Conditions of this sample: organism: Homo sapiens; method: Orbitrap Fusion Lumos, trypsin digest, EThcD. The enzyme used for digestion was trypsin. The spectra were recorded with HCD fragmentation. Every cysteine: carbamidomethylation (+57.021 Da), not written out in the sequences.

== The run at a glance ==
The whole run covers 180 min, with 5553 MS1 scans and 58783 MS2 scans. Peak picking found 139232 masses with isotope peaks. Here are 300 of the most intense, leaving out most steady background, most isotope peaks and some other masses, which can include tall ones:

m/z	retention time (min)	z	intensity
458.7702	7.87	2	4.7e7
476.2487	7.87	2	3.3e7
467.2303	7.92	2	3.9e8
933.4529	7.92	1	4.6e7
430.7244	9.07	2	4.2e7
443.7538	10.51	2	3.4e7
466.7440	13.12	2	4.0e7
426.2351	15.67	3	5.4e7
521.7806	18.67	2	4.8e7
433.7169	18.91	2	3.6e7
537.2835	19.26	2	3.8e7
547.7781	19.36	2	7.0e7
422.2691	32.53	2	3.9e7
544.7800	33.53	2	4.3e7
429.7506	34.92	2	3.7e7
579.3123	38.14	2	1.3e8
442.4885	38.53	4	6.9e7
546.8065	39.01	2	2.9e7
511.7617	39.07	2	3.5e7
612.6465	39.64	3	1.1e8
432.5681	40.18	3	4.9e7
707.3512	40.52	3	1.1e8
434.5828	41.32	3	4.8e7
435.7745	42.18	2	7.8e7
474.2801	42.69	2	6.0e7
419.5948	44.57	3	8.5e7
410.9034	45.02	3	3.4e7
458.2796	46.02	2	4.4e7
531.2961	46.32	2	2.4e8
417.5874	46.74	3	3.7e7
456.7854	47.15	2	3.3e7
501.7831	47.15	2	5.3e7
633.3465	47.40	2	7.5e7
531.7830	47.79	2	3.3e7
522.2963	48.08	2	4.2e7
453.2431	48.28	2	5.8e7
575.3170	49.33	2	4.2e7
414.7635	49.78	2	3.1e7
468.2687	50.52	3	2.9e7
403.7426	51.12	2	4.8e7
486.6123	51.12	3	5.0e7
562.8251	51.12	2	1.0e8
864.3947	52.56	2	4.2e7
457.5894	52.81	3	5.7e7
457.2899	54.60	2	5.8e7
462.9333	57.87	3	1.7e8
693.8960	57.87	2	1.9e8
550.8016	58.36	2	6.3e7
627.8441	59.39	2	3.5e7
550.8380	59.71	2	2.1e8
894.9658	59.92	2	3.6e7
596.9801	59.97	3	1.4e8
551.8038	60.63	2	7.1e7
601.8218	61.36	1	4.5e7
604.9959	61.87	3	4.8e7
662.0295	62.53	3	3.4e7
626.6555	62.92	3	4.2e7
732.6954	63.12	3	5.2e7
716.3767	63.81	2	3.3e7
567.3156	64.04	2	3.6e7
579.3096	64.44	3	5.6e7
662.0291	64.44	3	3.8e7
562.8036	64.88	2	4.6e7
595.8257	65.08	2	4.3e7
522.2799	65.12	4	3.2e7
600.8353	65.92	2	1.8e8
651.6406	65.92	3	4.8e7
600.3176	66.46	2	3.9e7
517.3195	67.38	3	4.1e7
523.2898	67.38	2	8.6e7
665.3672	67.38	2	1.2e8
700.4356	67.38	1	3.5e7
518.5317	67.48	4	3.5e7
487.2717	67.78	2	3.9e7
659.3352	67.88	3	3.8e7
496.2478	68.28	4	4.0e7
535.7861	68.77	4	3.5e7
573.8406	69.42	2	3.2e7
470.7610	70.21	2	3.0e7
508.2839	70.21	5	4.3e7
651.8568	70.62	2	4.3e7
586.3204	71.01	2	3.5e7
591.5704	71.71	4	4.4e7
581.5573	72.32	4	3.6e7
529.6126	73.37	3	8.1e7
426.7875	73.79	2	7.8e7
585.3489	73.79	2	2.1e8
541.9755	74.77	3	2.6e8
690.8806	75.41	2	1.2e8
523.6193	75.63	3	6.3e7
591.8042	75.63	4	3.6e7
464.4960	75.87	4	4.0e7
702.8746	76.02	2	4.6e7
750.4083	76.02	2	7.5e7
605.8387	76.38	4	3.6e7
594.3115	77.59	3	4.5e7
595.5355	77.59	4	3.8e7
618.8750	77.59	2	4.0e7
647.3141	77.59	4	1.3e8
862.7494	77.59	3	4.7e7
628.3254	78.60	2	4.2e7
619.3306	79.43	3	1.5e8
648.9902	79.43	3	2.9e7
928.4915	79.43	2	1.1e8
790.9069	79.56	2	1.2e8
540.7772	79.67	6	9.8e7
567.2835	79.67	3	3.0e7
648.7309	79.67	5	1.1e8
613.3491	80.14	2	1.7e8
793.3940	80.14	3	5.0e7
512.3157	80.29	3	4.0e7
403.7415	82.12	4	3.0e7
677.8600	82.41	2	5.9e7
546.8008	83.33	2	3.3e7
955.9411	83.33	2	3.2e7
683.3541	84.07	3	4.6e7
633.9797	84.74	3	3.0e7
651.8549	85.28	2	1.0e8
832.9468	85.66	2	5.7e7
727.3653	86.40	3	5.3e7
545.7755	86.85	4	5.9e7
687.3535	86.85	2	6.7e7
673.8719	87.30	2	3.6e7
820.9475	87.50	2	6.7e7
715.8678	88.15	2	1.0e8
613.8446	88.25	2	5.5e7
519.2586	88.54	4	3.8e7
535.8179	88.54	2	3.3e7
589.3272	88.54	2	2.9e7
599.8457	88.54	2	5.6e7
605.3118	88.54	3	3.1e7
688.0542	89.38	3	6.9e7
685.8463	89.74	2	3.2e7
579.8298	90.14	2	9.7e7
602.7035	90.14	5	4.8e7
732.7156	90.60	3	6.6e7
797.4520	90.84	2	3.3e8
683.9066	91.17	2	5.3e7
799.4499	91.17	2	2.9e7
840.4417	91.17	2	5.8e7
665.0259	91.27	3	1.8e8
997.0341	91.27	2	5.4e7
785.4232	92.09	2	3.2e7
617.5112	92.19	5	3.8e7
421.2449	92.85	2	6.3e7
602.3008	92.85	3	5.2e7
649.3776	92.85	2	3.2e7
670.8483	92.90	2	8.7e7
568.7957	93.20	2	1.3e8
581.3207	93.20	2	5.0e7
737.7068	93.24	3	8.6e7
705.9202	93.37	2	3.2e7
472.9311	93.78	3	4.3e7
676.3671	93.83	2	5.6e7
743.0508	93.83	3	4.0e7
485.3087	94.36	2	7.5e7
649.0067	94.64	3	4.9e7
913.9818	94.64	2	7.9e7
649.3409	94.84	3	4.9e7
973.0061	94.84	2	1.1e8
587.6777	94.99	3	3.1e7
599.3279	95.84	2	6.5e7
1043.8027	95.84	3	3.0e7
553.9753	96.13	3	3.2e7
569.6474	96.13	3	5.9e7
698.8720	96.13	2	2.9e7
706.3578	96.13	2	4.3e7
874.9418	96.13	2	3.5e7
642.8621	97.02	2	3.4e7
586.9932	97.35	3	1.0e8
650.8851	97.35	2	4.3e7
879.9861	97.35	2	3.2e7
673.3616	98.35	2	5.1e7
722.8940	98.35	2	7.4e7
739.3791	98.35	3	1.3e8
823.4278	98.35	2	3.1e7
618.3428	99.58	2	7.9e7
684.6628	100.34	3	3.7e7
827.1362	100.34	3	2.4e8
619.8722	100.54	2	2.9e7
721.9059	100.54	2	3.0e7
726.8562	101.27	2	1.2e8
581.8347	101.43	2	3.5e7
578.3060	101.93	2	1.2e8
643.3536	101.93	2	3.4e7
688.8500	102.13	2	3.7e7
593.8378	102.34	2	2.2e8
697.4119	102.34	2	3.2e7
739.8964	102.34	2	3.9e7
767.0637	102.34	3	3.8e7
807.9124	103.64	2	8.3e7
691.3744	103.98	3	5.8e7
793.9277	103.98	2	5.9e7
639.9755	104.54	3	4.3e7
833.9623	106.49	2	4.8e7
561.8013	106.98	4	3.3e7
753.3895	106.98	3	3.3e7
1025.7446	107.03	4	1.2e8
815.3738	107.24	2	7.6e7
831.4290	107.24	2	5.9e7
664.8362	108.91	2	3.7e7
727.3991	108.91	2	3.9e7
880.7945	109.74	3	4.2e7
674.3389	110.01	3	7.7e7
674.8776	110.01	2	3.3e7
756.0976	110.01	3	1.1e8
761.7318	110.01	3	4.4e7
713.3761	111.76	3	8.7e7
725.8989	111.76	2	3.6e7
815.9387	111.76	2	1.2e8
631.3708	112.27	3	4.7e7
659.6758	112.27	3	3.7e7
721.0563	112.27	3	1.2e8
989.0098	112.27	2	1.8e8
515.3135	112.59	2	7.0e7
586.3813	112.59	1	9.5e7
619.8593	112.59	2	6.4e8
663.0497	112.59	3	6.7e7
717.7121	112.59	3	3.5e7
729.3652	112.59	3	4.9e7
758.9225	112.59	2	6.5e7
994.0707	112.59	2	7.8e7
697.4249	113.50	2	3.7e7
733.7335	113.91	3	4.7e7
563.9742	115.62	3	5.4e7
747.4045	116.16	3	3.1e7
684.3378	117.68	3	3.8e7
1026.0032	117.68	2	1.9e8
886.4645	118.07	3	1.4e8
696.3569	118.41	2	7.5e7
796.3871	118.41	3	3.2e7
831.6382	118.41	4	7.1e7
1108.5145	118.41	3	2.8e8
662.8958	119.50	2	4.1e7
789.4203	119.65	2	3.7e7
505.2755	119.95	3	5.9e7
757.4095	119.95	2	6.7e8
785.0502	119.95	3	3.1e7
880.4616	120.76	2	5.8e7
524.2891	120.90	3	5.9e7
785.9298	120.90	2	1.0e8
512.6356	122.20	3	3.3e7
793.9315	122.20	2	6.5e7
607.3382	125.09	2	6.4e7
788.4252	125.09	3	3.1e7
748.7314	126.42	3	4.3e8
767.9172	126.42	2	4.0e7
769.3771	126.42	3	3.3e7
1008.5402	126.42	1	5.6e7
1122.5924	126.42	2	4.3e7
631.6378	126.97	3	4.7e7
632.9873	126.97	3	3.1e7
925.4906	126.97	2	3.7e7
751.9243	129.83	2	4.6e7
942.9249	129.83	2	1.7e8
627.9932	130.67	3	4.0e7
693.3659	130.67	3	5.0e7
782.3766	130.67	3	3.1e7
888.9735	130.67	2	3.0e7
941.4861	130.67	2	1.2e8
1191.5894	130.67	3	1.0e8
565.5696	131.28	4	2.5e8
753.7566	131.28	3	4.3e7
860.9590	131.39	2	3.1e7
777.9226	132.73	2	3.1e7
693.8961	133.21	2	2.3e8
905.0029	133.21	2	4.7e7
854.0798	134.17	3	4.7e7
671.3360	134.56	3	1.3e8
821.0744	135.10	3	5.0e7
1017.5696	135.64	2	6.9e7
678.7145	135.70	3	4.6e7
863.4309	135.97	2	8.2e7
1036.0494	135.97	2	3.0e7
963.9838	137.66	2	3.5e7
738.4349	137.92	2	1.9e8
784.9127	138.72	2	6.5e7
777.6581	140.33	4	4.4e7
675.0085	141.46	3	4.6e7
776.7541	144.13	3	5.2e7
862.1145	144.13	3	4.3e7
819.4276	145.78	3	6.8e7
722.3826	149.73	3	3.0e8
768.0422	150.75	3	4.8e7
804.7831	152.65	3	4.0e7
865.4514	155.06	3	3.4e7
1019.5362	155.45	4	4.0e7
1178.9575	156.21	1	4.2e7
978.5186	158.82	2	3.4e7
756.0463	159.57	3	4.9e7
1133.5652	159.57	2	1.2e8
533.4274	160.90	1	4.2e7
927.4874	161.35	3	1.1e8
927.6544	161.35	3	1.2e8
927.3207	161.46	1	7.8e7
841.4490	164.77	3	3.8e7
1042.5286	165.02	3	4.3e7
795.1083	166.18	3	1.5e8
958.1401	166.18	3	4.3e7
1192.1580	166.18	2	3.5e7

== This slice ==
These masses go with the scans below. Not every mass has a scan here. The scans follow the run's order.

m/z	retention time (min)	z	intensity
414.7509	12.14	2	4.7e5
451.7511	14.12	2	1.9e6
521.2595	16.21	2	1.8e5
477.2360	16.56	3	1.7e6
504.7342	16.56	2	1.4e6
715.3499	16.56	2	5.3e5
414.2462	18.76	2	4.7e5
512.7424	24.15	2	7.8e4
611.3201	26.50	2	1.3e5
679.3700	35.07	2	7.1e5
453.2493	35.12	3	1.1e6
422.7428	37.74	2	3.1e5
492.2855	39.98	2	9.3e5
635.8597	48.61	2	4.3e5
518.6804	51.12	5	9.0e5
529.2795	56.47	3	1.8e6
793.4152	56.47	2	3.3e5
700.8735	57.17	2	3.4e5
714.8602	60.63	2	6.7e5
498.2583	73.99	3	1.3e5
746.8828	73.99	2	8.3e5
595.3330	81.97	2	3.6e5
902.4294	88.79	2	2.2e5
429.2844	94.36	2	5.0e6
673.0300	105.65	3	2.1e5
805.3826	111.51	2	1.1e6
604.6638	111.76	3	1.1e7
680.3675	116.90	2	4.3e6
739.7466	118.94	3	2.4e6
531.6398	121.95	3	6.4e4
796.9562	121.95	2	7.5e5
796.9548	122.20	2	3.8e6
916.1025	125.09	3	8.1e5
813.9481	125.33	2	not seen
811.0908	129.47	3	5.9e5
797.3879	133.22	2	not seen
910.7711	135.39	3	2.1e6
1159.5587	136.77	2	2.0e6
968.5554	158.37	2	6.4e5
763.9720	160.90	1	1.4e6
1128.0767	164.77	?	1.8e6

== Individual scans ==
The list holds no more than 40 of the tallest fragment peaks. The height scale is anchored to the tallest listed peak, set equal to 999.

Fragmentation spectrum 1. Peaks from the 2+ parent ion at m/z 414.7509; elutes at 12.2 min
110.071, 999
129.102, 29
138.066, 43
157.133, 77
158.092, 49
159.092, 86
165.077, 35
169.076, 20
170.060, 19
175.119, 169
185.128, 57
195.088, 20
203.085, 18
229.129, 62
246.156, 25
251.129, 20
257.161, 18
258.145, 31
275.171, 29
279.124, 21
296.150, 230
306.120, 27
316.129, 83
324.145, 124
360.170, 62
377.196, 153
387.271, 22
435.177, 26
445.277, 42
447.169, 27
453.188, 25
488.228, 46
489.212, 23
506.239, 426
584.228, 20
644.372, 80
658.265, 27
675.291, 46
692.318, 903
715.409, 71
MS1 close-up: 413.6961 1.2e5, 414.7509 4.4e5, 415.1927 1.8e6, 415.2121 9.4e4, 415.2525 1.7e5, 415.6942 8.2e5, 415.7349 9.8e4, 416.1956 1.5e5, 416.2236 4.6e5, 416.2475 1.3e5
Matched peaks: 275.17 y2; 445.28 y4; 644.37 y6; 715.41 y7; 185.13 b2; 129.10 y1-H2O; 257.16 y2-H2O; 258.15 y2-NH3; 157.13 a2
Candidate: LAAQGIQK [highly likely]

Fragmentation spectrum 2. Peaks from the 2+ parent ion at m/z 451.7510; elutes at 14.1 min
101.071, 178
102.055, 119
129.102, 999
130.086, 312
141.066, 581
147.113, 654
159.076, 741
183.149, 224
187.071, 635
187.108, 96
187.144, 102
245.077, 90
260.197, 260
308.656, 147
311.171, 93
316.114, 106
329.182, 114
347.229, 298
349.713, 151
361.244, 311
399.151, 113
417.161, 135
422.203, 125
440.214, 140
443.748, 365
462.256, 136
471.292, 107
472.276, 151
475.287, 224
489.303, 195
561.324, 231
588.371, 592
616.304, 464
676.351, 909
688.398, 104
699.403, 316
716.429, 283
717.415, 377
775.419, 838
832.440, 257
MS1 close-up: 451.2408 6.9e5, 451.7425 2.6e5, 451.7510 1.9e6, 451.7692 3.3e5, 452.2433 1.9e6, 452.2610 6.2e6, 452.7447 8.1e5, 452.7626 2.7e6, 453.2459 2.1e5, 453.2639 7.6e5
Matched peaks: 147.11 y1; 260.20 y2; 361.24 y3; 475.29 y4; 588.37 y5; 716.43 y6; 187.07 b2; 129.10 y1-H2O; 130.09 y1-NH3; 699.40 y6-NH3; 349.71 y6-H2O++; 159.08 a2; 311.17 internal LNT-H2O; 329.18 internal LNT; 101.07 imm. Q; 102.06 imm. E
Candidate: GEQLNTIK [almost certain]

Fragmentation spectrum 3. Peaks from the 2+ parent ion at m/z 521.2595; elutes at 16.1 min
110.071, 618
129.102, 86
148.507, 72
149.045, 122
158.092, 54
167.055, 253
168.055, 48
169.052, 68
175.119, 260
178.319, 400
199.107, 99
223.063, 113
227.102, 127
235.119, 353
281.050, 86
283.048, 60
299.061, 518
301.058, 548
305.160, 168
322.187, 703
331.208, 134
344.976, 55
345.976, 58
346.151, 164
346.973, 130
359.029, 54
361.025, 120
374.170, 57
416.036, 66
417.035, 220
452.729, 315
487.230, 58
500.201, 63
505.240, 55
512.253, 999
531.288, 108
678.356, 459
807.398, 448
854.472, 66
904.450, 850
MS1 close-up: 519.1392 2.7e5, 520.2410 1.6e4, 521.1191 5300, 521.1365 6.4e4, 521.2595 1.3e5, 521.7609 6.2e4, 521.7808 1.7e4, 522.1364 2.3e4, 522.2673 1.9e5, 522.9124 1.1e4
Matched peaks: 175.12 y1; 331.21 y3; 531.29 y5; 678.36 y6; 807.40 y7; 904.45 y8; 452.73 y8++; 235.12 b2; 158.09 y1-NH3; 346.15 b3-H2O; 512.25 precursor-H2O++; 199.11 internal PE-CO; 227.10 internal PE; 374.17 internal PEF; 110.07 imm. H
Candidate: HPEFAEGVR [almost certain]

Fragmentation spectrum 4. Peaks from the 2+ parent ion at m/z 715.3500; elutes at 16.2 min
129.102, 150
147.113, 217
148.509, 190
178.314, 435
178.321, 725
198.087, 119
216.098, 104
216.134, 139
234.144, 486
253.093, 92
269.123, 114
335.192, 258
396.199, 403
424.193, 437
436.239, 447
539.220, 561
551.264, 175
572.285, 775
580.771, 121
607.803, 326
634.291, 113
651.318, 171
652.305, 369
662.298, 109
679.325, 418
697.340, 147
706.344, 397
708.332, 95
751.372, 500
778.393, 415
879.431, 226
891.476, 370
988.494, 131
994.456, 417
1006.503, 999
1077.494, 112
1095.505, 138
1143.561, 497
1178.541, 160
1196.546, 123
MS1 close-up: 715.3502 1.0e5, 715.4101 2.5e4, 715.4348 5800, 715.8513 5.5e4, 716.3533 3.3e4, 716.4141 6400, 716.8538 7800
Matched peaks: 147.11 y1; 234.14 y2; 335.19 y3; 436.24 y4; 551.26 y5; 679.33 y6; 778.39 y7; 891.48 y8; 1006.50 y9; 1143.56 y10; 572.29 y10++; 607.80 y11++; 651.32 y12++; 216.10 b3; 424.19 b5; 539.22 b6; 652.31 b7; 751.37 b8; 879.43 b9; 994.46 b10; 1095.51 b11; 1196.55 b12; 129.10 y1-H2O; 216.13 y2-H2O; 662.30 y6-NH3; 988.49 y9-H2O; 198.09 b3-H2O; 269.12 b4-H2O; 634.29 b7-H2O; 1077.49 b11-H2O; 1178.54 b12-H2O; 396.20 a5; 706.34 precursor-H2O++; 253.09 internal HD
Candidate: AGSAHDLVQDTTSK [almost certain]

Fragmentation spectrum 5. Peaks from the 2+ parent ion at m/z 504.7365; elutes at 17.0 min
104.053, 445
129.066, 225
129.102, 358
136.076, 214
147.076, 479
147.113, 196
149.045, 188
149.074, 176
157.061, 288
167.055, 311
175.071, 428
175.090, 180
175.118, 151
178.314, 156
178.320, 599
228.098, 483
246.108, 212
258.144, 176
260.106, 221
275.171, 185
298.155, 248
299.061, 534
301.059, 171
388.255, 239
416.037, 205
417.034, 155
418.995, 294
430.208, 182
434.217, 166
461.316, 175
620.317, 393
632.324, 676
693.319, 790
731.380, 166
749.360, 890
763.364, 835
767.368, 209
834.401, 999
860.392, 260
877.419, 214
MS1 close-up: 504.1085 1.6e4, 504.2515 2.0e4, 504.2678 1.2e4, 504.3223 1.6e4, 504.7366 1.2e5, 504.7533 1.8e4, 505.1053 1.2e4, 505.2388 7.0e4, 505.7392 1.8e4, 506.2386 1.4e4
Matched peaks: 147.11 y1; 275.17 y2; 388.26 y3; 632.32 y5; 763.36 y6; 834.40 y7; 175.07 b2; 246.11 b3; 129.10 y1-H2O; 258.14 y2-NH3; 157.06 b2-H2O; 228.10 b3-H2O; 147.08 a2; 104.05 imm. M
Candidate: SSAMEDIQK [highly likely]
Likely interfering peptide: MQESVMQR (2+), giving 175.12 y1; 260.11 b2; 434.22 y3; 620.32 y5; 749.36 y6; 877.42 y7

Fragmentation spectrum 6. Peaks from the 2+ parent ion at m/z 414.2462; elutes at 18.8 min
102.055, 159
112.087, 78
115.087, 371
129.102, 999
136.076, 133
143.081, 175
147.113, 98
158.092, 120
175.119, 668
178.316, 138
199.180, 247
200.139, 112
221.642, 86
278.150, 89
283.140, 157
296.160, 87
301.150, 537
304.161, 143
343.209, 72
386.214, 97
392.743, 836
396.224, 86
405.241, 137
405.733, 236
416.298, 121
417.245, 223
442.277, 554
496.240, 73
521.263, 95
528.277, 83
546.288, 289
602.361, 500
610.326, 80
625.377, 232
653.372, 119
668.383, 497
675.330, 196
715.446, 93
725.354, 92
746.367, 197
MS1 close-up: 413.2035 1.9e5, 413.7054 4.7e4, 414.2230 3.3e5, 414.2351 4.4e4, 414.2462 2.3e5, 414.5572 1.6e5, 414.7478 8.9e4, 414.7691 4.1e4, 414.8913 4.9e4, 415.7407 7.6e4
Matched peaks: 175.12 y1; 442.28 y4; 221.64 y4++; 343.21 y6++; 143.08 b2; 386.21 b4; 653.37 b7; 158.09 y1-NH3; 668.38 y6-NH3; 115.09 a2; 625.38 a7; 405.24 precursor-H2O++; 405.73 precursor-NH3++; 112.09 imm. R-NH3
Candidate: AASRPIGR [about even]; else [Carbamyl]-VSRPGLR [less likely]

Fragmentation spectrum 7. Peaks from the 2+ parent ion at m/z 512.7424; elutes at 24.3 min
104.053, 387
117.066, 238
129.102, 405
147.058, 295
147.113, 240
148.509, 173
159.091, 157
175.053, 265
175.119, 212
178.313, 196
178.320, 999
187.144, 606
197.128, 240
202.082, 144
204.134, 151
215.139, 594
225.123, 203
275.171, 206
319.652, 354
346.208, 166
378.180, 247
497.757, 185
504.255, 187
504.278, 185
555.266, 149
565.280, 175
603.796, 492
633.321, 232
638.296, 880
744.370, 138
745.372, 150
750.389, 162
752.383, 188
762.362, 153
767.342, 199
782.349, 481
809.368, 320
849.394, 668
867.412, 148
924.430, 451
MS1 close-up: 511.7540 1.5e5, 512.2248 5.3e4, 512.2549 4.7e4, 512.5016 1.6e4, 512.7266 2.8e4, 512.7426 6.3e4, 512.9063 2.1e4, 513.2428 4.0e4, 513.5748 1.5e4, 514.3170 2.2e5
Matched peaks: 147.11 y1; 378.18 y3; 638.30 y5; 319.65 y5++; 782.35 y7; 129.10 y1-H2O; 225.12 b2-H2O; 215.14 a2
Candidate: ELGSPYCAK [almost certain]

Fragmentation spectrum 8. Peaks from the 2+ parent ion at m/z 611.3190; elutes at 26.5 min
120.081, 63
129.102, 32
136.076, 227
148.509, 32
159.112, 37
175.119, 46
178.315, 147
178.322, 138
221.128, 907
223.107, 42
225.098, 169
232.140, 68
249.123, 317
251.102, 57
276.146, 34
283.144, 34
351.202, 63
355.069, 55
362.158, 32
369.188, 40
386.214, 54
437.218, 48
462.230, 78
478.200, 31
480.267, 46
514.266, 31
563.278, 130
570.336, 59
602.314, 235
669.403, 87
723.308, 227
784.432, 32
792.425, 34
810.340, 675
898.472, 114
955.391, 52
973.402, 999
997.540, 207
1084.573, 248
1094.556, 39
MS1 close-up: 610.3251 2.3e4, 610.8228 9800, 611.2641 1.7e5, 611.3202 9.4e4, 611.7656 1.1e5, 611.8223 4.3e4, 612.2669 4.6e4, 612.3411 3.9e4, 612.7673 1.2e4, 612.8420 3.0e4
Matched peaks: 175.12 y1; 386.21 y3; 570.34 y5; 669.40 y6; 784.43 y7; 898.47 y8; 997.54 y9; 1084.57 y10; 225.10 b2; 369.19 y3-NH3; 602.31 precursor-H2O++
Candidate: HSVNDVALPNR [almost certain]

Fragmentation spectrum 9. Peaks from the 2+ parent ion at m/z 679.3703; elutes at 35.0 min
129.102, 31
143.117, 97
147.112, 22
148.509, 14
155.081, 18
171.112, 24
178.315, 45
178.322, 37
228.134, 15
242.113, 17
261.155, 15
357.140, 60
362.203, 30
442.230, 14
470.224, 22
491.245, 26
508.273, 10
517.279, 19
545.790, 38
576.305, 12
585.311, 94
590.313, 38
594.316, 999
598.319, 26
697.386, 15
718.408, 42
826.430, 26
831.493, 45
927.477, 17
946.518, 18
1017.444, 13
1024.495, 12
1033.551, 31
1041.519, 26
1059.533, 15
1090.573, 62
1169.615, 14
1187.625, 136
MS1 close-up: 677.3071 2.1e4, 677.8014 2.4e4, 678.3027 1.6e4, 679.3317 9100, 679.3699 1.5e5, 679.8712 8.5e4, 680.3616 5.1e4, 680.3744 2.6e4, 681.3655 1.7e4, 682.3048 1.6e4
Matched peaks: 147.11 y1; 261.16 y2; 362.20 y3; 491.25 y4; 590.31 y5; 718.41 y6; 831.49 y7; 946.52 y8; 1033.55 y9; 517.28 y9++; 1090.57 y10; 545.79 y10++; 1187.63 y11; 594.32 y11++; 171.11 b2; 129.10 y1-H2O; 508.27 y9-H2O++; 1169.62 y11-H2O; 585.31 y11-H2O++; 143.12 a2; 155.08 internal PG; 242.11 internal PGS; 357.14 internal PGSD; 470.22 internal PGSDI; 598.32 internal PGSDIK
Candidate: GIPGSDIKVETNK [almost certain]

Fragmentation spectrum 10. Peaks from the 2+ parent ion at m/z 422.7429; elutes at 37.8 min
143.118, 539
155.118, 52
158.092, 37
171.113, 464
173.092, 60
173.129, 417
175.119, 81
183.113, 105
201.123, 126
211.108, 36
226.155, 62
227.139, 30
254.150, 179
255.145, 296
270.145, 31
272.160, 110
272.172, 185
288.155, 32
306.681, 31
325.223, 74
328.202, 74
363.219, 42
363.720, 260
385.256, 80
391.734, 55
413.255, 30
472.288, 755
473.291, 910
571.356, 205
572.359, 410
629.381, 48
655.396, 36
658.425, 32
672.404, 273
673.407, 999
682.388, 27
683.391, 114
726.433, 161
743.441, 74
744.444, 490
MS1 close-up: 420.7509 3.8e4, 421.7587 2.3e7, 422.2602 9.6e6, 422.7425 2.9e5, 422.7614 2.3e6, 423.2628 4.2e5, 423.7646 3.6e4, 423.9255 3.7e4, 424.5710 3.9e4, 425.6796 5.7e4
Matched peaks: 743.44 y7; 363.22 y7-H2O++
Candidate: TLAPLDSK [less likely]; else M[Oxidation]KPSIPR [less likely]

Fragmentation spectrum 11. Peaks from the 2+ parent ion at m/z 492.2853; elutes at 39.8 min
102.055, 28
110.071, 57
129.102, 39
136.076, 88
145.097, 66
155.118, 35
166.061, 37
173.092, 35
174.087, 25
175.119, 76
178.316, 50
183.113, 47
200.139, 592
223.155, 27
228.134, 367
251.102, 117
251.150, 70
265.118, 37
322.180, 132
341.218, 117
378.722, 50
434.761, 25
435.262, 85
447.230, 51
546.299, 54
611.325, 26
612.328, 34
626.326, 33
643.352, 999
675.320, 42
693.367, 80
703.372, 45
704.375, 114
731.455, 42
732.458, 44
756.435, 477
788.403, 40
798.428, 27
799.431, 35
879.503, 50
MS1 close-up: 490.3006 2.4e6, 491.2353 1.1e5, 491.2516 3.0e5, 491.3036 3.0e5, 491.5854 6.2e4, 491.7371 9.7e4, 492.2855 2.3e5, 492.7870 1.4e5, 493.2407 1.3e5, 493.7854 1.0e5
Matched peaks: 175.12 y1; 447.23 y4; 546.30 y5; 643.35 y6; 322.18 y6++; 756.44 y7; 378.72 y7++; 435.26 y8++; 228.13 b2; 341.22 b3; 626.33 y6-NH3; 200.14 a2
Candidate: NILPVNGTR [almost certain]

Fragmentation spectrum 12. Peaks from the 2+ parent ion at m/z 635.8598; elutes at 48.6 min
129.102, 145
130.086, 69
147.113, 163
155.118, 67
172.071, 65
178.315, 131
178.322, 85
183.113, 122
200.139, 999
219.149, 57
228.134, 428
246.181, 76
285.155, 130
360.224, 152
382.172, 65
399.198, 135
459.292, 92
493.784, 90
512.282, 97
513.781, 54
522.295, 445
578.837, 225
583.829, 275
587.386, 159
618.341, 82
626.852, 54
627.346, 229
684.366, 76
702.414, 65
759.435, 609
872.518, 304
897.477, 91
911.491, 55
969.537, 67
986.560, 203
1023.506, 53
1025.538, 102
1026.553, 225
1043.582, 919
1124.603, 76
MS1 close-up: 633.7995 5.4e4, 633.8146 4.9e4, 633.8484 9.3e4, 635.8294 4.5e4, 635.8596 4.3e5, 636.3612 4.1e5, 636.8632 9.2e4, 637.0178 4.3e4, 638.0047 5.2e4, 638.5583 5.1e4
Matched peaks: 147.11 y1; 246.18 y2; 360.22 y3; 459.29 y4; 587.39 y5; 702.41 y6; 759.44 y7; 872.52 y8; 986.56 y9; 493.78 y9++; 1043.58 y10; 522.30 y10++; 578.84 y11++; 228.13 b2; 285.16 b3; 399.20 b4; 512.28 b5; 911.49 b9; 1025.54 b10; 1124.60 b11; 129.10 y1-H2O; 130.09 y1-NH3; 969.54 y9-NH3; 1026.55 y10-NH3; 513.78 y10-NH3++; 382.17 b4-NH3; 200.14 a2; 626.85 precursor-H2O++; 627.35 precursor-NH3++; 172.07 internal GN
Candidate: NLGNLGDKVNVK [almost certain]

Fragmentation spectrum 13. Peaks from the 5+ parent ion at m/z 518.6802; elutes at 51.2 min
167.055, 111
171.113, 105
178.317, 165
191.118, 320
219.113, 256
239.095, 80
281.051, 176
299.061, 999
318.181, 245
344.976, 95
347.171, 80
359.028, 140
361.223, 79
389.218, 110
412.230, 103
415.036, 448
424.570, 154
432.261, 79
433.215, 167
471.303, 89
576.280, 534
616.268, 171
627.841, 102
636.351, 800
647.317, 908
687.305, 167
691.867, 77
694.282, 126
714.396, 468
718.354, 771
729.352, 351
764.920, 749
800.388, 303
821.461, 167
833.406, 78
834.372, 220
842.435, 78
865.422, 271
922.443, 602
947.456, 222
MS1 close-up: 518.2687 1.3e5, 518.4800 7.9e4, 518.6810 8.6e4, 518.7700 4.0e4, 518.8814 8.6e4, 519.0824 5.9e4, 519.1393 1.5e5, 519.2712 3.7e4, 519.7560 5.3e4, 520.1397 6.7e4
Matched peaks: 412.23 y3; 636.35 y10++; 424.57 y10+++; 714.40 y12++; 764.92 y13++; 821.46 y14++; 219.11 b2; 834.37 b8; 947.46 b9; 627.84 y10-NH3++; 191.12 a2
Candidate: FAADRDSALITGVPIRQEVHHQK with an M+1 precursor [highly likely]

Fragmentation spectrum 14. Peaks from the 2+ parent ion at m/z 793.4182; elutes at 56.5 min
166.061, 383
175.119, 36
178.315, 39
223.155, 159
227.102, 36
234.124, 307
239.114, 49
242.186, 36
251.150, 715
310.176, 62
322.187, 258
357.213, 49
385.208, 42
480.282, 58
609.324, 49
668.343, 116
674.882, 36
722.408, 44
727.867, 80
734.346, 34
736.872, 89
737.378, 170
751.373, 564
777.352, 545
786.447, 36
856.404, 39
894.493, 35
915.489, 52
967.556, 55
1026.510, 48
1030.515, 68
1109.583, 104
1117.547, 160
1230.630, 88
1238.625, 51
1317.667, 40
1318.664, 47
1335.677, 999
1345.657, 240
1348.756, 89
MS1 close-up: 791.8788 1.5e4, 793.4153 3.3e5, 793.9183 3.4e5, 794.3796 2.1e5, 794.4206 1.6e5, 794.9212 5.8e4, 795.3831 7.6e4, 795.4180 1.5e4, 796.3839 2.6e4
Matched peaks: 310.18 y2; 480.28 y4; 609.32 y5; 722.41 y6; 894.49 y8; 1109.58 y10; 1238.63 y11; 1335.68 y12; 668.34 y12++; 736.87 y13++; 251.15 b2; 1317.67 y12-H2O; 727.87 y13-H2O++; 223.16 a2; 227.10 internal PE; 1318.66 y12-H2O M+1
Candidate: IHPETNTALEGLYK [almost certain]

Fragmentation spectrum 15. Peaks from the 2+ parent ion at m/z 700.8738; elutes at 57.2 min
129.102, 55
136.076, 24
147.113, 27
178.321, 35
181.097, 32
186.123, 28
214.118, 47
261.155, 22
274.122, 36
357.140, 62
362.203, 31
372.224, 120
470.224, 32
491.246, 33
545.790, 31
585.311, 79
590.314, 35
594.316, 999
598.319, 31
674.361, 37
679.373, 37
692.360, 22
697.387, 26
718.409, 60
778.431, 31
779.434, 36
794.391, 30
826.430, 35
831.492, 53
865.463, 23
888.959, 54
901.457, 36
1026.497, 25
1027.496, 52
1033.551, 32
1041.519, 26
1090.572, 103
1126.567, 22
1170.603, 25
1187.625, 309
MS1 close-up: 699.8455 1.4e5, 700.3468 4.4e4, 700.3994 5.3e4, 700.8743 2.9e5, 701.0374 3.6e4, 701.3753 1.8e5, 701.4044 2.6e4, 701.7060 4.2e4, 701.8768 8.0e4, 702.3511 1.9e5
Compared with scan 9, this peptide measures about 43.01 Da heavier. Recurring here: that scan's y5, y6, y7, y9, y10, y10++, y11 and y11++. Shifted by that mass: that scan's b2 to 214.12.
Matched peaks: 147.11 y1; 261.16 y2; 362.20 y3; 491.25 y4; 590.31 y5; 718.41 y6; 831.49 y7; 1033.55 y9; 1090.57 y10; 545.79 y10++; 1187.63 y11; 594.32 y11++; 214.12 b2; 129.10 y1-H2O; 1170.60 y11-NH3; 585.31 y11-H2O++; 186.12 a2; 692.36 precursor-NH3++; 357.14 internal PGSD; 470.22 internal PGSDI; 598.32 internal PGSDIK
Candidate: [Carbamyl]-GIPGSDIKVETNK [highly likely]

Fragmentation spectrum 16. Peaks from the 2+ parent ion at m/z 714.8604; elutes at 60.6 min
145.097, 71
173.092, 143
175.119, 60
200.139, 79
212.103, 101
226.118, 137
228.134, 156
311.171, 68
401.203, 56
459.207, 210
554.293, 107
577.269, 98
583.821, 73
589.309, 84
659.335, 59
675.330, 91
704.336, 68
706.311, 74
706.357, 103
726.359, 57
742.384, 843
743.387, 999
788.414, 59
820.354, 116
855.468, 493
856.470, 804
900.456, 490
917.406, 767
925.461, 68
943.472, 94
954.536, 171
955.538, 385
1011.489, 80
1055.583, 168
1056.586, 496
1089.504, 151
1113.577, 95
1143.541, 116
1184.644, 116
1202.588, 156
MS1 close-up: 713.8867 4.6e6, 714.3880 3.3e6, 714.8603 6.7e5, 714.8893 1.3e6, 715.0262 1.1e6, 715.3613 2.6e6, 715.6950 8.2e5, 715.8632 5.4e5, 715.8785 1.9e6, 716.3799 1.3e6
Matched peaks: 589.31 y5; 704.34 y6; 900.46 y8; 1143.54 y10; 173.09 b2; 401.20 b4; 1011.49 y9-NH3; 145.10 a2
Candidate: TALDQPVDGQAWK [highly likely]
Likely interfering peptide: IEDLKDGATVAIPNEGSNSGR (3+), giving 175.12 y1; 577.27 y6; 706.31 y7; 820.35 y8; 917.41 y9; 943.47 b9; 1113.58 b11

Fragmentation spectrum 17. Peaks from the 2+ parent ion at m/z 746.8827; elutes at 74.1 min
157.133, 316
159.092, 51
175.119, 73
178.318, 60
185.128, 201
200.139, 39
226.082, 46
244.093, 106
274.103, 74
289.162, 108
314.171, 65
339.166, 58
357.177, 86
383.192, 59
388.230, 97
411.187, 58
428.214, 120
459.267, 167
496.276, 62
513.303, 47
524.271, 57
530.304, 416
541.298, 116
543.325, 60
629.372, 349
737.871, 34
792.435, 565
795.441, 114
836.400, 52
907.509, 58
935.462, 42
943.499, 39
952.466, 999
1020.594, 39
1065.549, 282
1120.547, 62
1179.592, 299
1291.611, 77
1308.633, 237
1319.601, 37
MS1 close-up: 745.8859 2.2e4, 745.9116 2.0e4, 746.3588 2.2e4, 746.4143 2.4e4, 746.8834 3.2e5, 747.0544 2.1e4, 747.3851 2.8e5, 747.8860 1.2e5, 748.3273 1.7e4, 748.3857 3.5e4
Matched peaks: 175.12 y1; 289.16 y2; 388.23 y3; 459.27 y4; 530.30 y5; 629.37 y6; 792.44 y7; 952.47 y8; 1065.55 y9; 1179.59 y10; 1308.63 y11; 185.13 b2; 314.17 b3; 428.21 b4; 541.30 b5; 1291.61 y11-NH3; 411.19 b4-NH3; 524.27 b5-NH3; 157.13 a2; 513.30 a5; 737.87 precursor-H2O++; 226.08 internal EN-H2O; 244.09 internal EN; 339.17 internal IEN-H2O; 357.18 internal IEN
Candidate: AIENLCYVAAVNR [almost certain]
Likely interfering peptide: SADVYNPSTGQVIHQVPLASR (3+), giving 274.10 b3; 543.33 y5; 907.51 y8; 1020.59 y9

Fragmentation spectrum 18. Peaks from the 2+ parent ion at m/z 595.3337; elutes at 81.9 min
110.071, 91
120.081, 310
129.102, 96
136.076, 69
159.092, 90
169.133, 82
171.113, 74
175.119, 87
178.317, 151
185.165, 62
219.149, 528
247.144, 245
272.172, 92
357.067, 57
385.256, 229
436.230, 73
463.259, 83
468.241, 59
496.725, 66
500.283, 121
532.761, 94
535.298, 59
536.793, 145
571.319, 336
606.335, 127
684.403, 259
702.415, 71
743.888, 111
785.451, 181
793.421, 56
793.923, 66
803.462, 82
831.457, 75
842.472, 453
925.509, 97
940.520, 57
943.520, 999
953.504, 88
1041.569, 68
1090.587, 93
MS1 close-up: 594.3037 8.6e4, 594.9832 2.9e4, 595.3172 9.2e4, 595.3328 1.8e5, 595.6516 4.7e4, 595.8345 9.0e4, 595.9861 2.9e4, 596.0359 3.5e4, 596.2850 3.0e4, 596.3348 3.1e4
Matched peaks: 175.12 y1; 272.17 y2; 385.26 y3; 500.28 y4; 571.32 y5; 684.40 y6; 785.45 y7; 842.47 y8; 943.52 y9; 1090.59 y10; 247.14 b2; 925.51 y9-H2O; 463.26 y9-H2O++; 536.79 y10-H2O++; 219.15 a2; 120.08 imm. F
Candidate: VFTGTLADLPR [almost certain]

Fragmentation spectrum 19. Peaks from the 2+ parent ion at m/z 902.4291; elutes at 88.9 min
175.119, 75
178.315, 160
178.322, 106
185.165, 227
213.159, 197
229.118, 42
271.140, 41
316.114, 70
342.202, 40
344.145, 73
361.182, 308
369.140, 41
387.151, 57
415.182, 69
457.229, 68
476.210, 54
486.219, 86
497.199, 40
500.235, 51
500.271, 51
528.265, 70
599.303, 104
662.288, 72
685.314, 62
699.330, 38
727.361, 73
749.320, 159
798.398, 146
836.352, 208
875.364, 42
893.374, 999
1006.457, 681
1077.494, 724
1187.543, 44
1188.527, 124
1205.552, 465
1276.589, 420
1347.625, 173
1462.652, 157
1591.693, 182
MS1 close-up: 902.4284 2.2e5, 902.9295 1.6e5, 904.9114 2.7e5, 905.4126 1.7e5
Matched peaks: 175.12 y1; 361.18 y3; 476.21 y4; 662.29 y5; 749.32 y6; 836.35 y7; 893.37 y8; 1006.46 y9; 1077.49 y10; 1205.55 y11; 1276.59 y12; 1347.63 y13; 1462.65 y14; 1591.69 y15; 213.16 b2; 342.20 b3; 457.23 b4; 528.27 b5; 599.30 b6; 727.36 b7; 798.40 b8; 875.36 y8-H2O; 1187.54 y11-H2O; 1188.53 y11-NH3; 185.17 a2; 500.27 a5; 229.12 internal VE; 271.14 internal AAQ; 316.11 internal EDA; 344.15 internal VED; 387.15 internal EDAA; 415.18 internal VEDA
Candidate: IVEDAAQALGSSWDGER [almost certain]

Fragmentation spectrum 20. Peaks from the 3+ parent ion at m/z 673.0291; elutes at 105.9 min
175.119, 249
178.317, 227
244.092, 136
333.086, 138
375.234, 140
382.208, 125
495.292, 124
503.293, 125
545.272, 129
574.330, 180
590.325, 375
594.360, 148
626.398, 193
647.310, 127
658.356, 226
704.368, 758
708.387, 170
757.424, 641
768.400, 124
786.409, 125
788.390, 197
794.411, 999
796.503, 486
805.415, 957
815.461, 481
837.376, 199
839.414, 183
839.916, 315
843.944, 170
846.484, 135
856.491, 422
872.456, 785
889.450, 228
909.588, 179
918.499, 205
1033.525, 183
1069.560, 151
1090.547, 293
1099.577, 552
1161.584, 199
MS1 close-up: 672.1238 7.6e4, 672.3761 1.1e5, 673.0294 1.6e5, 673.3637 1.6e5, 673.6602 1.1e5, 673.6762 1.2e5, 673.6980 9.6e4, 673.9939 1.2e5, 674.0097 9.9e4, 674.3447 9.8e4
Matched peaks: 175.12 y1; 375.23 y3; 503.29 y4; 590.33 y5; 704.37 y6; 805.42 y7; 918.50 y8; 1033.53 y9; 1090.55 y10; 1161.58 y11; 545.27 b5; 658.36 b6; 757.42 b7; 856.49 b8; 1099.58 b11; 788.39 y7-NH3; 244.09 internal AGD; 382.21 internal PGQV; 495.29 internal PGQVL; 594.36 internal PGQVLV
Candidate: YPGQVLVVAGDLTNSQTVR [almost certain]
Likely interfering peptide: RVVITGLGIVSCLGNDKETVTANLR (4+), giving 574.33 y5; 626.40 b6; 796.50 b8; 909.59 b9

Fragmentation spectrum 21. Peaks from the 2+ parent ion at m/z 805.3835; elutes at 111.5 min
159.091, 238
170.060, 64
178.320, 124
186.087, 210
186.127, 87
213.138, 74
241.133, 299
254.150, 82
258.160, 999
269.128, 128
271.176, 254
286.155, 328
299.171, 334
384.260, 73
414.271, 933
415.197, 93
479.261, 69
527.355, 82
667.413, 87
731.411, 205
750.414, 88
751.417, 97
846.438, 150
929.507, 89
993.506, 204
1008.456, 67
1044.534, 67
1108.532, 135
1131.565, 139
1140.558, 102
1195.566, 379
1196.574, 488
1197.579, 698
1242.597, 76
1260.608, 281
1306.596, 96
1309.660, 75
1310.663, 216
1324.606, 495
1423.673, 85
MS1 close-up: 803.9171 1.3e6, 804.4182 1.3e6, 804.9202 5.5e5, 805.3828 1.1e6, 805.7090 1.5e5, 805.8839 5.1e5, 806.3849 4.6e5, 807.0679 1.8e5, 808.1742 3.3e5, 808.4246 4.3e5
Matched peaks: 414.27 y4; 527.36 y5; 731.41 y7; 846.44 y8; 993.51 y9; 1108.53 y10; 1195.57 y11; 1324.61 y12; 1423.67 y13; 286.16 b2; 415.20 b3; 667.41 y7-CH4SO; 929.51 y9-CH4SO; 1044.53 y10-CH4SO; 1131.57 y11-CH4SO; 1260.61 y12-CH4SO; 1306.60 y12-H2O; 258.16 a2; 159.09 imm. W; 1196.57 y11 M+1; 1197.58 y11 M+2
Candidate: WVESDFDGM[Oxidation]IPGLK [almost certain]
Likely interfering peptide: GGALIGCDLGTLNFAK (2+), giving 186.09 b3; 299.17 b4; 479.26 y4; 750.41 y7

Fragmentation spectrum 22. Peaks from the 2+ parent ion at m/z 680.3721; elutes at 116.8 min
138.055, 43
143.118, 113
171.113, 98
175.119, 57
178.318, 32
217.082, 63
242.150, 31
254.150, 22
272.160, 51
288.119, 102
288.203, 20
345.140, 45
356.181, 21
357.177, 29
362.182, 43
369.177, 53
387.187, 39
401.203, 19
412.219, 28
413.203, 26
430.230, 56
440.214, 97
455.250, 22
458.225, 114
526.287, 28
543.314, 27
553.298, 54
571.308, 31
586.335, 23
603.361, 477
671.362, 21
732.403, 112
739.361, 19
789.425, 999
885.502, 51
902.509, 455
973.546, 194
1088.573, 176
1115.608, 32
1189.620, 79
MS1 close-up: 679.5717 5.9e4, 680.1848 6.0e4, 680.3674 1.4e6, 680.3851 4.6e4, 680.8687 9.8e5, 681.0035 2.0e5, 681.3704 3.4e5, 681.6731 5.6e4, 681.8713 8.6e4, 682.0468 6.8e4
Matched peaks: 175.12 y1; 288.20 y2; 603.36 y5; 732.40 y6; 789.43 y7; 902.51 y8; 973.55 y9; 1088.57 y10; 1189.62 y11; 171.11 b2; 272.16 b3; 387.19 b4; 458.23 b5; 571.31 b6; 586.34 y5-NH3; 254.15 b3-H2O; 369.18 b4-H2O; 440.21 b5-H2O; 553.30 b6-H2O; 739.36 b8-H2O; 143.12 a2; 430.23 a5; 543.31 a6; 671.36 precursor-H2O++; 217.08 internal TD; 242.15 internal ALG; 288.12 internal TDA; 357.18 internal DALG; 401.20 internal LTDA
Candidate: GLTDALGEPFAIR [highly likely]

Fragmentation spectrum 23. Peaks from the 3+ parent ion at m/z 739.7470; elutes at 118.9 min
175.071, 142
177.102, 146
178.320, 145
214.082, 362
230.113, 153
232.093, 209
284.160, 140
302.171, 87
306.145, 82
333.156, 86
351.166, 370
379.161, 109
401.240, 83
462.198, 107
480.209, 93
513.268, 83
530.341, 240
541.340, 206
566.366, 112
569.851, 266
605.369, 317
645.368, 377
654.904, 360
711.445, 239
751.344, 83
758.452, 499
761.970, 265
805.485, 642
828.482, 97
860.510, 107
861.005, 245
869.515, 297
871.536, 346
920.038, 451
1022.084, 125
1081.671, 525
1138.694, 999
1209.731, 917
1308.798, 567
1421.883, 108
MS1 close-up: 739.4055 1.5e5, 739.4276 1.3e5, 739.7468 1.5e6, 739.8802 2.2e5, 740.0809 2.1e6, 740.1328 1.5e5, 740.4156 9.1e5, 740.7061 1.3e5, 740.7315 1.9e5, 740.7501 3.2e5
Matched peaks: 530.34 y4; 645.37 y5; 758.45 y6; 871.54 y7; 1081.67 y9; 541.34 y9++; 1138.69 y10; 569.85 y10++; 1209.73 y11; 605.37 y11++; 1308.80 y12; 654.90 y12++; 1421.88 y13; 711.45 y13++; 761.97 y14++; 805.49 y15++; 869.52 y16++; 920.04 y17++; 1022.08 y19++; 175.07 b2; 232.09 b3; 379.16 b4; 480.21 b5; 860.51 y16-H2O++; 861.01 y16-NH3++; 214.08 b3-H2O; 462.20 b5-H2O; 351.17 a4; 230.11 internal TQ; 284.16 internal STI-H2O; 302.17 internal STI; 306.15 internal GFT; 401.24 internal STIV
Candidate: SSGFTQSTIVAGPLLLDLNRK [almost certain]

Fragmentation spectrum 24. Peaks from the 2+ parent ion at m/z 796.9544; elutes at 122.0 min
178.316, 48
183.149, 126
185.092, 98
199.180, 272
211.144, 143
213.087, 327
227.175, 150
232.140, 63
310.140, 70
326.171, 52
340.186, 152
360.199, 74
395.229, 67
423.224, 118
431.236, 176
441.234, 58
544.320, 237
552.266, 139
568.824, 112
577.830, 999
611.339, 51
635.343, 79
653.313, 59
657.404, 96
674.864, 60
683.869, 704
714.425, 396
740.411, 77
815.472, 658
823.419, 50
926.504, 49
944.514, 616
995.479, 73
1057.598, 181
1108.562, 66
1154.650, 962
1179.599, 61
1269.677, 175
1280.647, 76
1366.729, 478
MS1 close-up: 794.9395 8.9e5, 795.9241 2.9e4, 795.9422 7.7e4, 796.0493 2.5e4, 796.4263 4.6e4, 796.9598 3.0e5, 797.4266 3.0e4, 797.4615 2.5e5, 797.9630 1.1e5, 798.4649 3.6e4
Matched peaks: 232.14 y2; 360.20 y3; 431.24 y4; 544.32 y5; 657.40 y6; 714.43 y7; 815.47 y8; 944.51 y9; 1057.60 y10; 1154.65 y11; 577.83 y11++; 1269.68 y12; 635.34 y12++; 1366.73 y13; 683.87 y13++; 740.41 y14++; 227.18 b2; 926.50 y9-H2O; 568.82 y11-H2O++; 674.86 y13-H2O++; 199.18 a2; 183.15 internal LP-CO; 185.09 internal PD-CO; 211.14 internal LP; 213.09 internal PD; 310.14 internal PDP; 326.17 internal LPD; 340.19 internal PLE; 423.22 internal LPDP; 441.23 internal PLET; 552.27 internal PDPLE; 611.34 internal PLETGI; 653.31 internal PDPLET
Candidate: LLPDPLETGILAQGR [almost certain]

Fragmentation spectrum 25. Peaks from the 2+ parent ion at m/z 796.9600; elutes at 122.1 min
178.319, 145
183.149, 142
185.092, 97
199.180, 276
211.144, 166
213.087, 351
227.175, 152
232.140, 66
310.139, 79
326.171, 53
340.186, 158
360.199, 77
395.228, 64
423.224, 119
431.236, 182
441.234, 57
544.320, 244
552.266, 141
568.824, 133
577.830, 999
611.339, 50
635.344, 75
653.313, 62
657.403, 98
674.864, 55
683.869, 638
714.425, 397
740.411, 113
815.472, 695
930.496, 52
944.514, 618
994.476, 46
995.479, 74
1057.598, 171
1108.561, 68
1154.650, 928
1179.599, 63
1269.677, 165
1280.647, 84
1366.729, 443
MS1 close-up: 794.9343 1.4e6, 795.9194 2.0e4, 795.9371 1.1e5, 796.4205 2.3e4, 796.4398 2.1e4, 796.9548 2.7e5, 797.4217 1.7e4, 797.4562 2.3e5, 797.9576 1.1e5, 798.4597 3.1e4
Same precursor as scan 24 and at about the same time. Recurring here: that scan's y10, y11, y11++, y12, y12++, y13, y13++ and y14++.
Matched peaks: 232.14 y2; 360.20 y3; 431.24 y4; 544.32 y5; 657.40 y6; 714.43 y7; 815.47 y8; 944.51 y9; 1057.60 y10; 1154.65 y11; 577.83 y11++; 1269.68 y12; 635.34 y12++; 1366.73 y13; 683.87 y13++; 740.41 y14++; 227.18 b2; 568.82 y11-H2O++; 674.86 y13-H2O++; 199.18 a2; 183.15 internal LP-CO; 185.09 internal PD-CO; 211.14 internal LP; 213.09 internal PD; 310.14 internal PDP; 326.17 internal LPD; 340.19 internal PLE; 423.22 internal LPDP; 441.23 internal PLET; 552.27 internal PDPLE; 611.34 internal PLETGI; 653.31 internal PDPLET
Candidate: LLPDPLETGILAQGR [highly likely]

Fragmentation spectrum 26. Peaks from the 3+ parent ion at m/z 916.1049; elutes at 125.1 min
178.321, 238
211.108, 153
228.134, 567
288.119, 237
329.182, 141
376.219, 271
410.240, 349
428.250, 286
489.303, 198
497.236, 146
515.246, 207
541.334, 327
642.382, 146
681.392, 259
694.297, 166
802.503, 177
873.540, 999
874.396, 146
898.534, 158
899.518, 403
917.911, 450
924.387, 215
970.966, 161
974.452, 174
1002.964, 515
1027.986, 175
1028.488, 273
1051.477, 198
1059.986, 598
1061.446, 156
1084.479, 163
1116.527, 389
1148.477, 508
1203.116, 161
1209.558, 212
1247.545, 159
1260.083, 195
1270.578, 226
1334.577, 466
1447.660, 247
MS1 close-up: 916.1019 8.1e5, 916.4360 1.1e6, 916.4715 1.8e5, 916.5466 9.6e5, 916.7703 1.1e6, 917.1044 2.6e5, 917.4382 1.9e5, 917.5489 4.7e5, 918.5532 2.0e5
Matched peaks: 694.30 y5; 924.39 y7; 1061.45 y8; 1148.48 y9; 1247.55 y10; 1334.58 y11; 1447.66 y12; 874.40 y14++; 917.91 y15++; 974.45 y16++; 1002.96 y17++; 1059.99 y18++; 1116.53 y19++; 1209.56 y21++; 1260.08 y22++; 228.13 b2; 329.18 b3; 515.25 b5; 1084.48 y9-CH4SO; 1270.58 y11-CH4SO; 970.97 y17-CH4SO++; 1027.99 y18-CH4SO++; 1051.48 y18-NH3++; 211.11 b2-NH3; 497.24 b5-H2O; 288.12 internal TGE; 1028.49 y18-CH4SO++ M+1
Candidate: LNTGEINGLSNWLSVSHTEGEM[Oxidation]WR [almost certain]

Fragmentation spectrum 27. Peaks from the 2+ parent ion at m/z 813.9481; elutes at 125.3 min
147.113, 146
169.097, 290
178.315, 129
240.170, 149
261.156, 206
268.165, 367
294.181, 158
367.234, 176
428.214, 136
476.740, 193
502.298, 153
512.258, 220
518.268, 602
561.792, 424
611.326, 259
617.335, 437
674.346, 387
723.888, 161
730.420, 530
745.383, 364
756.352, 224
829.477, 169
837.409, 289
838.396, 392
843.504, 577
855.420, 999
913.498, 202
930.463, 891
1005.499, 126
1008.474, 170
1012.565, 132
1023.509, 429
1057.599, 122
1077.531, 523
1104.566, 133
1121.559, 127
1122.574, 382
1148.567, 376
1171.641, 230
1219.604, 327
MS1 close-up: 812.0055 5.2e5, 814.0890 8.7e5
Matched peaks: 147.11 y1; 294.18 y2; 1008.47 b10; 1121.56 b11
Candidate: HGDALSLADQILVFK [highly likely]

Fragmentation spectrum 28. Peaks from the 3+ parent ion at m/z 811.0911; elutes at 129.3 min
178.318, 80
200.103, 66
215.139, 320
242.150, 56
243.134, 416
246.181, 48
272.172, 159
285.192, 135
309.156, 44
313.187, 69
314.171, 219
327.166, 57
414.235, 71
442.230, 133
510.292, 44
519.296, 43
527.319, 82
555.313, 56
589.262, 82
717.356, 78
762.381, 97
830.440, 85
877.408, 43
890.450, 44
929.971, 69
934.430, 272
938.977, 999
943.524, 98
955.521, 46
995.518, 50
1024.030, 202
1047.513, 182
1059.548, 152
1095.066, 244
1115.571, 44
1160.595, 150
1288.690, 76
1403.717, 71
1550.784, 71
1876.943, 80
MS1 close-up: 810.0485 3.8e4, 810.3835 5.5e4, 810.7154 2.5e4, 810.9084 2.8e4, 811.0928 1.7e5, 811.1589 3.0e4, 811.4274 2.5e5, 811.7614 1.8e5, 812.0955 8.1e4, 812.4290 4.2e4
Matched peaks: 246.18 y2; 519.30 y4; 762.38 y6; 877.41 y7; 934.43 y8; 1047.51 y9; 1160.60 y10; 1288.69 y11; 1403.72 y12; 1550.78 y13; 890.45 y15++; 1876.94 y16; 938.98 y16++; 995.52 y17++; 1024.03 y18++; 1059.55 y19++; 1095.07 y20++; 243.13 b2; 314.17 b3; 442.23 b5; 555.31 b6; 929.97 y16-H2O++; 215.14 a2; 414.24 a5; 527.32 a6; 200.10 internal AAG; 242.15 internal AGI; 309.16 internal PTQ-H2O; 313.19 internal AAGI; 327.17 internal PTQ; 589.26 internal PTQFD; 717.36 internal PTQFDK
Candidate: LEAAGIPTQFDKLLGDNECLVK [almost certain]

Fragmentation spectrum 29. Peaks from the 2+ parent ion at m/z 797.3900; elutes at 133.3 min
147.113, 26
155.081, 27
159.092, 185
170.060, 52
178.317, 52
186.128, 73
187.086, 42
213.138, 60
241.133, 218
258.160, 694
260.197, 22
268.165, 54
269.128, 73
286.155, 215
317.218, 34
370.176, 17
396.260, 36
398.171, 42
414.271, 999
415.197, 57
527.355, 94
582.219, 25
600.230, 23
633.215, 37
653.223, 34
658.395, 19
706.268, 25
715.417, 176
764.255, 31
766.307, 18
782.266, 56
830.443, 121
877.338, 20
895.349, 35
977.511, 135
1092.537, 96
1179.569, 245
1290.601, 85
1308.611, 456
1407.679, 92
Relative to scan 21, this peptide measures about 15.99 Da lighter. Recurring here: scan 21's b2, b3, y4 and y5. Moved by the same mass: that scan's y7 to 715.42, y8 to 830.44, y9 to 977.51, y10 to 1092.54, y11 to 1179.57.
Matched peaks: 147.11 y1; 260.20 y2; 317.22 y3; 414.27 y4; 527.36 y5; 658.40 y6; 715.42 y7; 830.44 y8; 977.51 y9; 1092.54 y10; 1179.57 y11; 1308.61 y12; 1407.68 y13; 286.16 b2; 415.20 b3; 396.26 y4-H2O; 1290.60 y12-H2O; 258.16 a2; 155.08 internal PG; 268.17 internal IPG; 159.09 imm. W
Candidate: WVESDFDGMIPGLK [highly likely]

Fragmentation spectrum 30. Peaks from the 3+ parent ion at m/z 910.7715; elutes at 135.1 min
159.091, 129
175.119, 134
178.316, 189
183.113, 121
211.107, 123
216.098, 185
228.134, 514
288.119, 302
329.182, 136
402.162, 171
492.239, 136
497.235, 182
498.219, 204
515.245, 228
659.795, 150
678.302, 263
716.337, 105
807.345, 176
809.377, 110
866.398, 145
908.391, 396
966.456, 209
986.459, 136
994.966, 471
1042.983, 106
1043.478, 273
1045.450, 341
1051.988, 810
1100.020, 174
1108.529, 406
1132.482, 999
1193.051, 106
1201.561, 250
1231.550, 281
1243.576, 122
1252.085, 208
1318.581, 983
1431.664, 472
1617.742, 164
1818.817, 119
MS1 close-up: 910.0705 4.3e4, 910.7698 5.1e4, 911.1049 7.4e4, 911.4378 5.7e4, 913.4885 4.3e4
Relative to scan 26, this peptide measures about 16.00 Da lighter. The peaks in common include that scan's b2, b3 and b5. Moved by the same mass: that scan's y5 to 678.30, y7 to 908.39, y8 to 1045.45, y9 to 1132.48, y10 to 1231.55.
Matched peaks: 175.12 y1; 492.24 y3; 678.30 y5; 807.35 y6; 908.39 y7; 1045.45 y8; 1132.48 y9; 1231.55 y10; 1318.58 y11; 659.80 y11++; 1431.66 y12; 716.34 y12++; 1617.74 y13; 809.38 y13++; 866.40 y14++; 1818.82 y15; 966.46 y16++; 994.97 y17++; 1051.99 y18++; 1108.53 y19++; 1201.56 y21++; 1252.09 y22++; 228.13 b2; 329.18 b3; 515.25 b5; 986.46 y17-NH3++; 1042.98 y18-H2O++; 1043.48 y18-NH3++; 1100.02 y19-NH3++; 1193.05 y21-NH3++; 1243.58 y22-NH3++; 211.11 b2-NH3; 497.24 b5-H2O; 498.22 b5-NH3; 216.10 internal NT; 288.12 internal TGE; 402.16 internal NTGE; 159.09 imm. W
Candidate: LNTGEINGLSNWLSVSHTEGEMWR [almost certain]

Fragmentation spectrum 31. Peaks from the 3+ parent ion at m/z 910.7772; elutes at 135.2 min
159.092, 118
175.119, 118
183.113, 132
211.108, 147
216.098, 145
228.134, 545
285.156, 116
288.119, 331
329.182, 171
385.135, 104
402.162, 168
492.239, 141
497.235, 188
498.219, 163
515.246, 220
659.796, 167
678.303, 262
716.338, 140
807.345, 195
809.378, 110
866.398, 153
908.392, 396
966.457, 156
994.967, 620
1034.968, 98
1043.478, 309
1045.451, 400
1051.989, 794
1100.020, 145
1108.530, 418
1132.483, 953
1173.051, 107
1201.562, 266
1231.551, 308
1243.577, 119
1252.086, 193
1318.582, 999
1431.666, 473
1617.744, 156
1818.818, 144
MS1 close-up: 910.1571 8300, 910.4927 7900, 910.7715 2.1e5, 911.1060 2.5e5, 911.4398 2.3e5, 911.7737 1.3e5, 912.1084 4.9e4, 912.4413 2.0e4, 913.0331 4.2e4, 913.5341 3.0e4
The same precursor as scan 30 and at about the same time. The peaks in common include that scan's y14++, y15, y16++, y17++, y18++, y19++, y21++ and y22++.
Matched peaks: 175.12 y1; 492.24 y3; 678.30 y5; 807.35 y6; 908.39 y7; 1045.45 y8; 1132.48 y9; 1231.55 y10; 1318.58 y11; 659.80 y11++; 1431.67 y12; 716.34 y12++; 1617.74 y13; 809.38 y13++; 866.40 y14++; 1818.82 y15; 966.46 y16++; 994.97 y17++; 1051.99 y18++; 1108.53 y19++; 1173.05 y20++; 1201.56 y21++; 1252.09 y22++; 228.13 b2; 329.18 b3; 515.25 b5; 1043.48 y18-NH3++; 1100.02 y19-NH3++; 1243.58 y22-NH3++; 211.11 b2-NH3; 497.24 b5-H2O; 498.22 b5-NH3; 216.10 internal NT; 285.16 internal ING; 288.12 internal TGE; 402.16 internal NTGE; 159.09 imm. W
Candidate: LNTGEINGLSNWLSVSHTEGEMWR [highly likely]

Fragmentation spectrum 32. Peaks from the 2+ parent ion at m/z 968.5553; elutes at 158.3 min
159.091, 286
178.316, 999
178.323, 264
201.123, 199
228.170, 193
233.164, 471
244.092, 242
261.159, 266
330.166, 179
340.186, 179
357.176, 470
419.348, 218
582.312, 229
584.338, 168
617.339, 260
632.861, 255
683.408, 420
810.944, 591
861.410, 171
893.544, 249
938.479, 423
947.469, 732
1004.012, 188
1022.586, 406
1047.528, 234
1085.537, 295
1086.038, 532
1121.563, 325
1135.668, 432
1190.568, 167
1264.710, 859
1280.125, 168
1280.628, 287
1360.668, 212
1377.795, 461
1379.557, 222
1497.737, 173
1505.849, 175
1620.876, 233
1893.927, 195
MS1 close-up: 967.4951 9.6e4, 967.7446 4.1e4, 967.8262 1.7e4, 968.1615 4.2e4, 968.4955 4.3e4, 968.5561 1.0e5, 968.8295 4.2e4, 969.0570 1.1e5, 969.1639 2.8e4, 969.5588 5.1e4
Matched peaks: 228.17 b2; 683.41 b7; 893.54 b9; 1022.59 b10; 1135.67 b11; 1264.71 b12; 632.86 b12++; 1377.80 b13; 1505.85 b14; 1620.88 b15; 810.94 b15++; 340.19 internal PLE; 357.18 internal LQD; 582.31 internal PLELE
Candidate: VKLSGPTPLELELQDLAL [almost certain]

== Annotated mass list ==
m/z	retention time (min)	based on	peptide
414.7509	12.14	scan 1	LAAQGIQK
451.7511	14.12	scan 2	GEQLNTIK
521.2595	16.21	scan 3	HPEFAEGVR
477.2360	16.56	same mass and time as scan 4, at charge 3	AGSAHDLVQDTTSK
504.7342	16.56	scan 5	SSAMEDIQK
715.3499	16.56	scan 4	AGSAHDLVQDTTSK
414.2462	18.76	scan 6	AASRPIGR (uncertain)
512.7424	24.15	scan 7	ELGSPYCAK
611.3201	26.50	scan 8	HSVNDVALPNR
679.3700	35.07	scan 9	GIPGSDIKVETNK
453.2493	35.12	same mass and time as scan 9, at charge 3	GIPGSDIKVETNK
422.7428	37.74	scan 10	TLAPLDSK (only a guess)
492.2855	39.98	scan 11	NILPVNGTR
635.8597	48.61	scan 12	NLGNLGDKVNVK
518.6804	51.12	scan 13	FAADRDSALITGVPIRQEVHHQK with an M+1 precursor
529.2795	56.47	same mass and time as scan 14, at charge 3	IHPETNTALEGLYK
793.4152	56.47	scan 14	IHPETNTALEGLYK
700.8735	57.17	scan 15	[Carbamyl]-GIPGSDIKVETNK
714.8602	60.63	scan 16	TALDQPVDGQAWK
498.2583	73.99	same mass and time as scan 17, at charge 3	AIENLCYVAAVNR
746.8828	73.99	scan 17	AIENLCYVAAVNR
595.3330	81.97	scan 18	VFTGTLADLPR
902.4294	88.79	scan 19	IVEDAAQALGSSWDGER
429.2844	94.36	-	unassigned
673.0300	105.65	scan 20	YPGQVLVVAGDLTNSQTVR
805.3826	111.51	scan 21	WVESDFDGM[Oxidation]IPGLK
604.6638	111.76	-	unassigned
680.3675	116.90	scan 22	GLTDALGEPFAIR
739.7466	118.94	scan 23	SSGFTQSTIVAGPLLLDLNRK
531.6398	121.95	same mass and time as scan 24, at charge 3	LLPDPLETGILAQGR
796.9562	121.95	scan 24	LLPDPLETGILAQGR
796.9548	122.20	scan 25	LLPDPLETGILAQGR
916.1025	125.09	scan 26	LNTGEINGLSNWLSVSHTEGEM[Oxidation]WR
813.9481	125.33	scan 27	HGDALSLADQILVFK
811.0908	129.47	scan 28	LEAAGIPTQFDKLLGDNECLVK
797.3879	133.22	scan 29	WVESDFDGMIPGLK
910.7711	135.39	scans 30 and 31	LNTGEINGLSNWLSVSHTEGEMWR
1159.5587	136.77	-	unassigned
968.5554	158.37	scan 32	VKLSGPTPLELELQDLAL
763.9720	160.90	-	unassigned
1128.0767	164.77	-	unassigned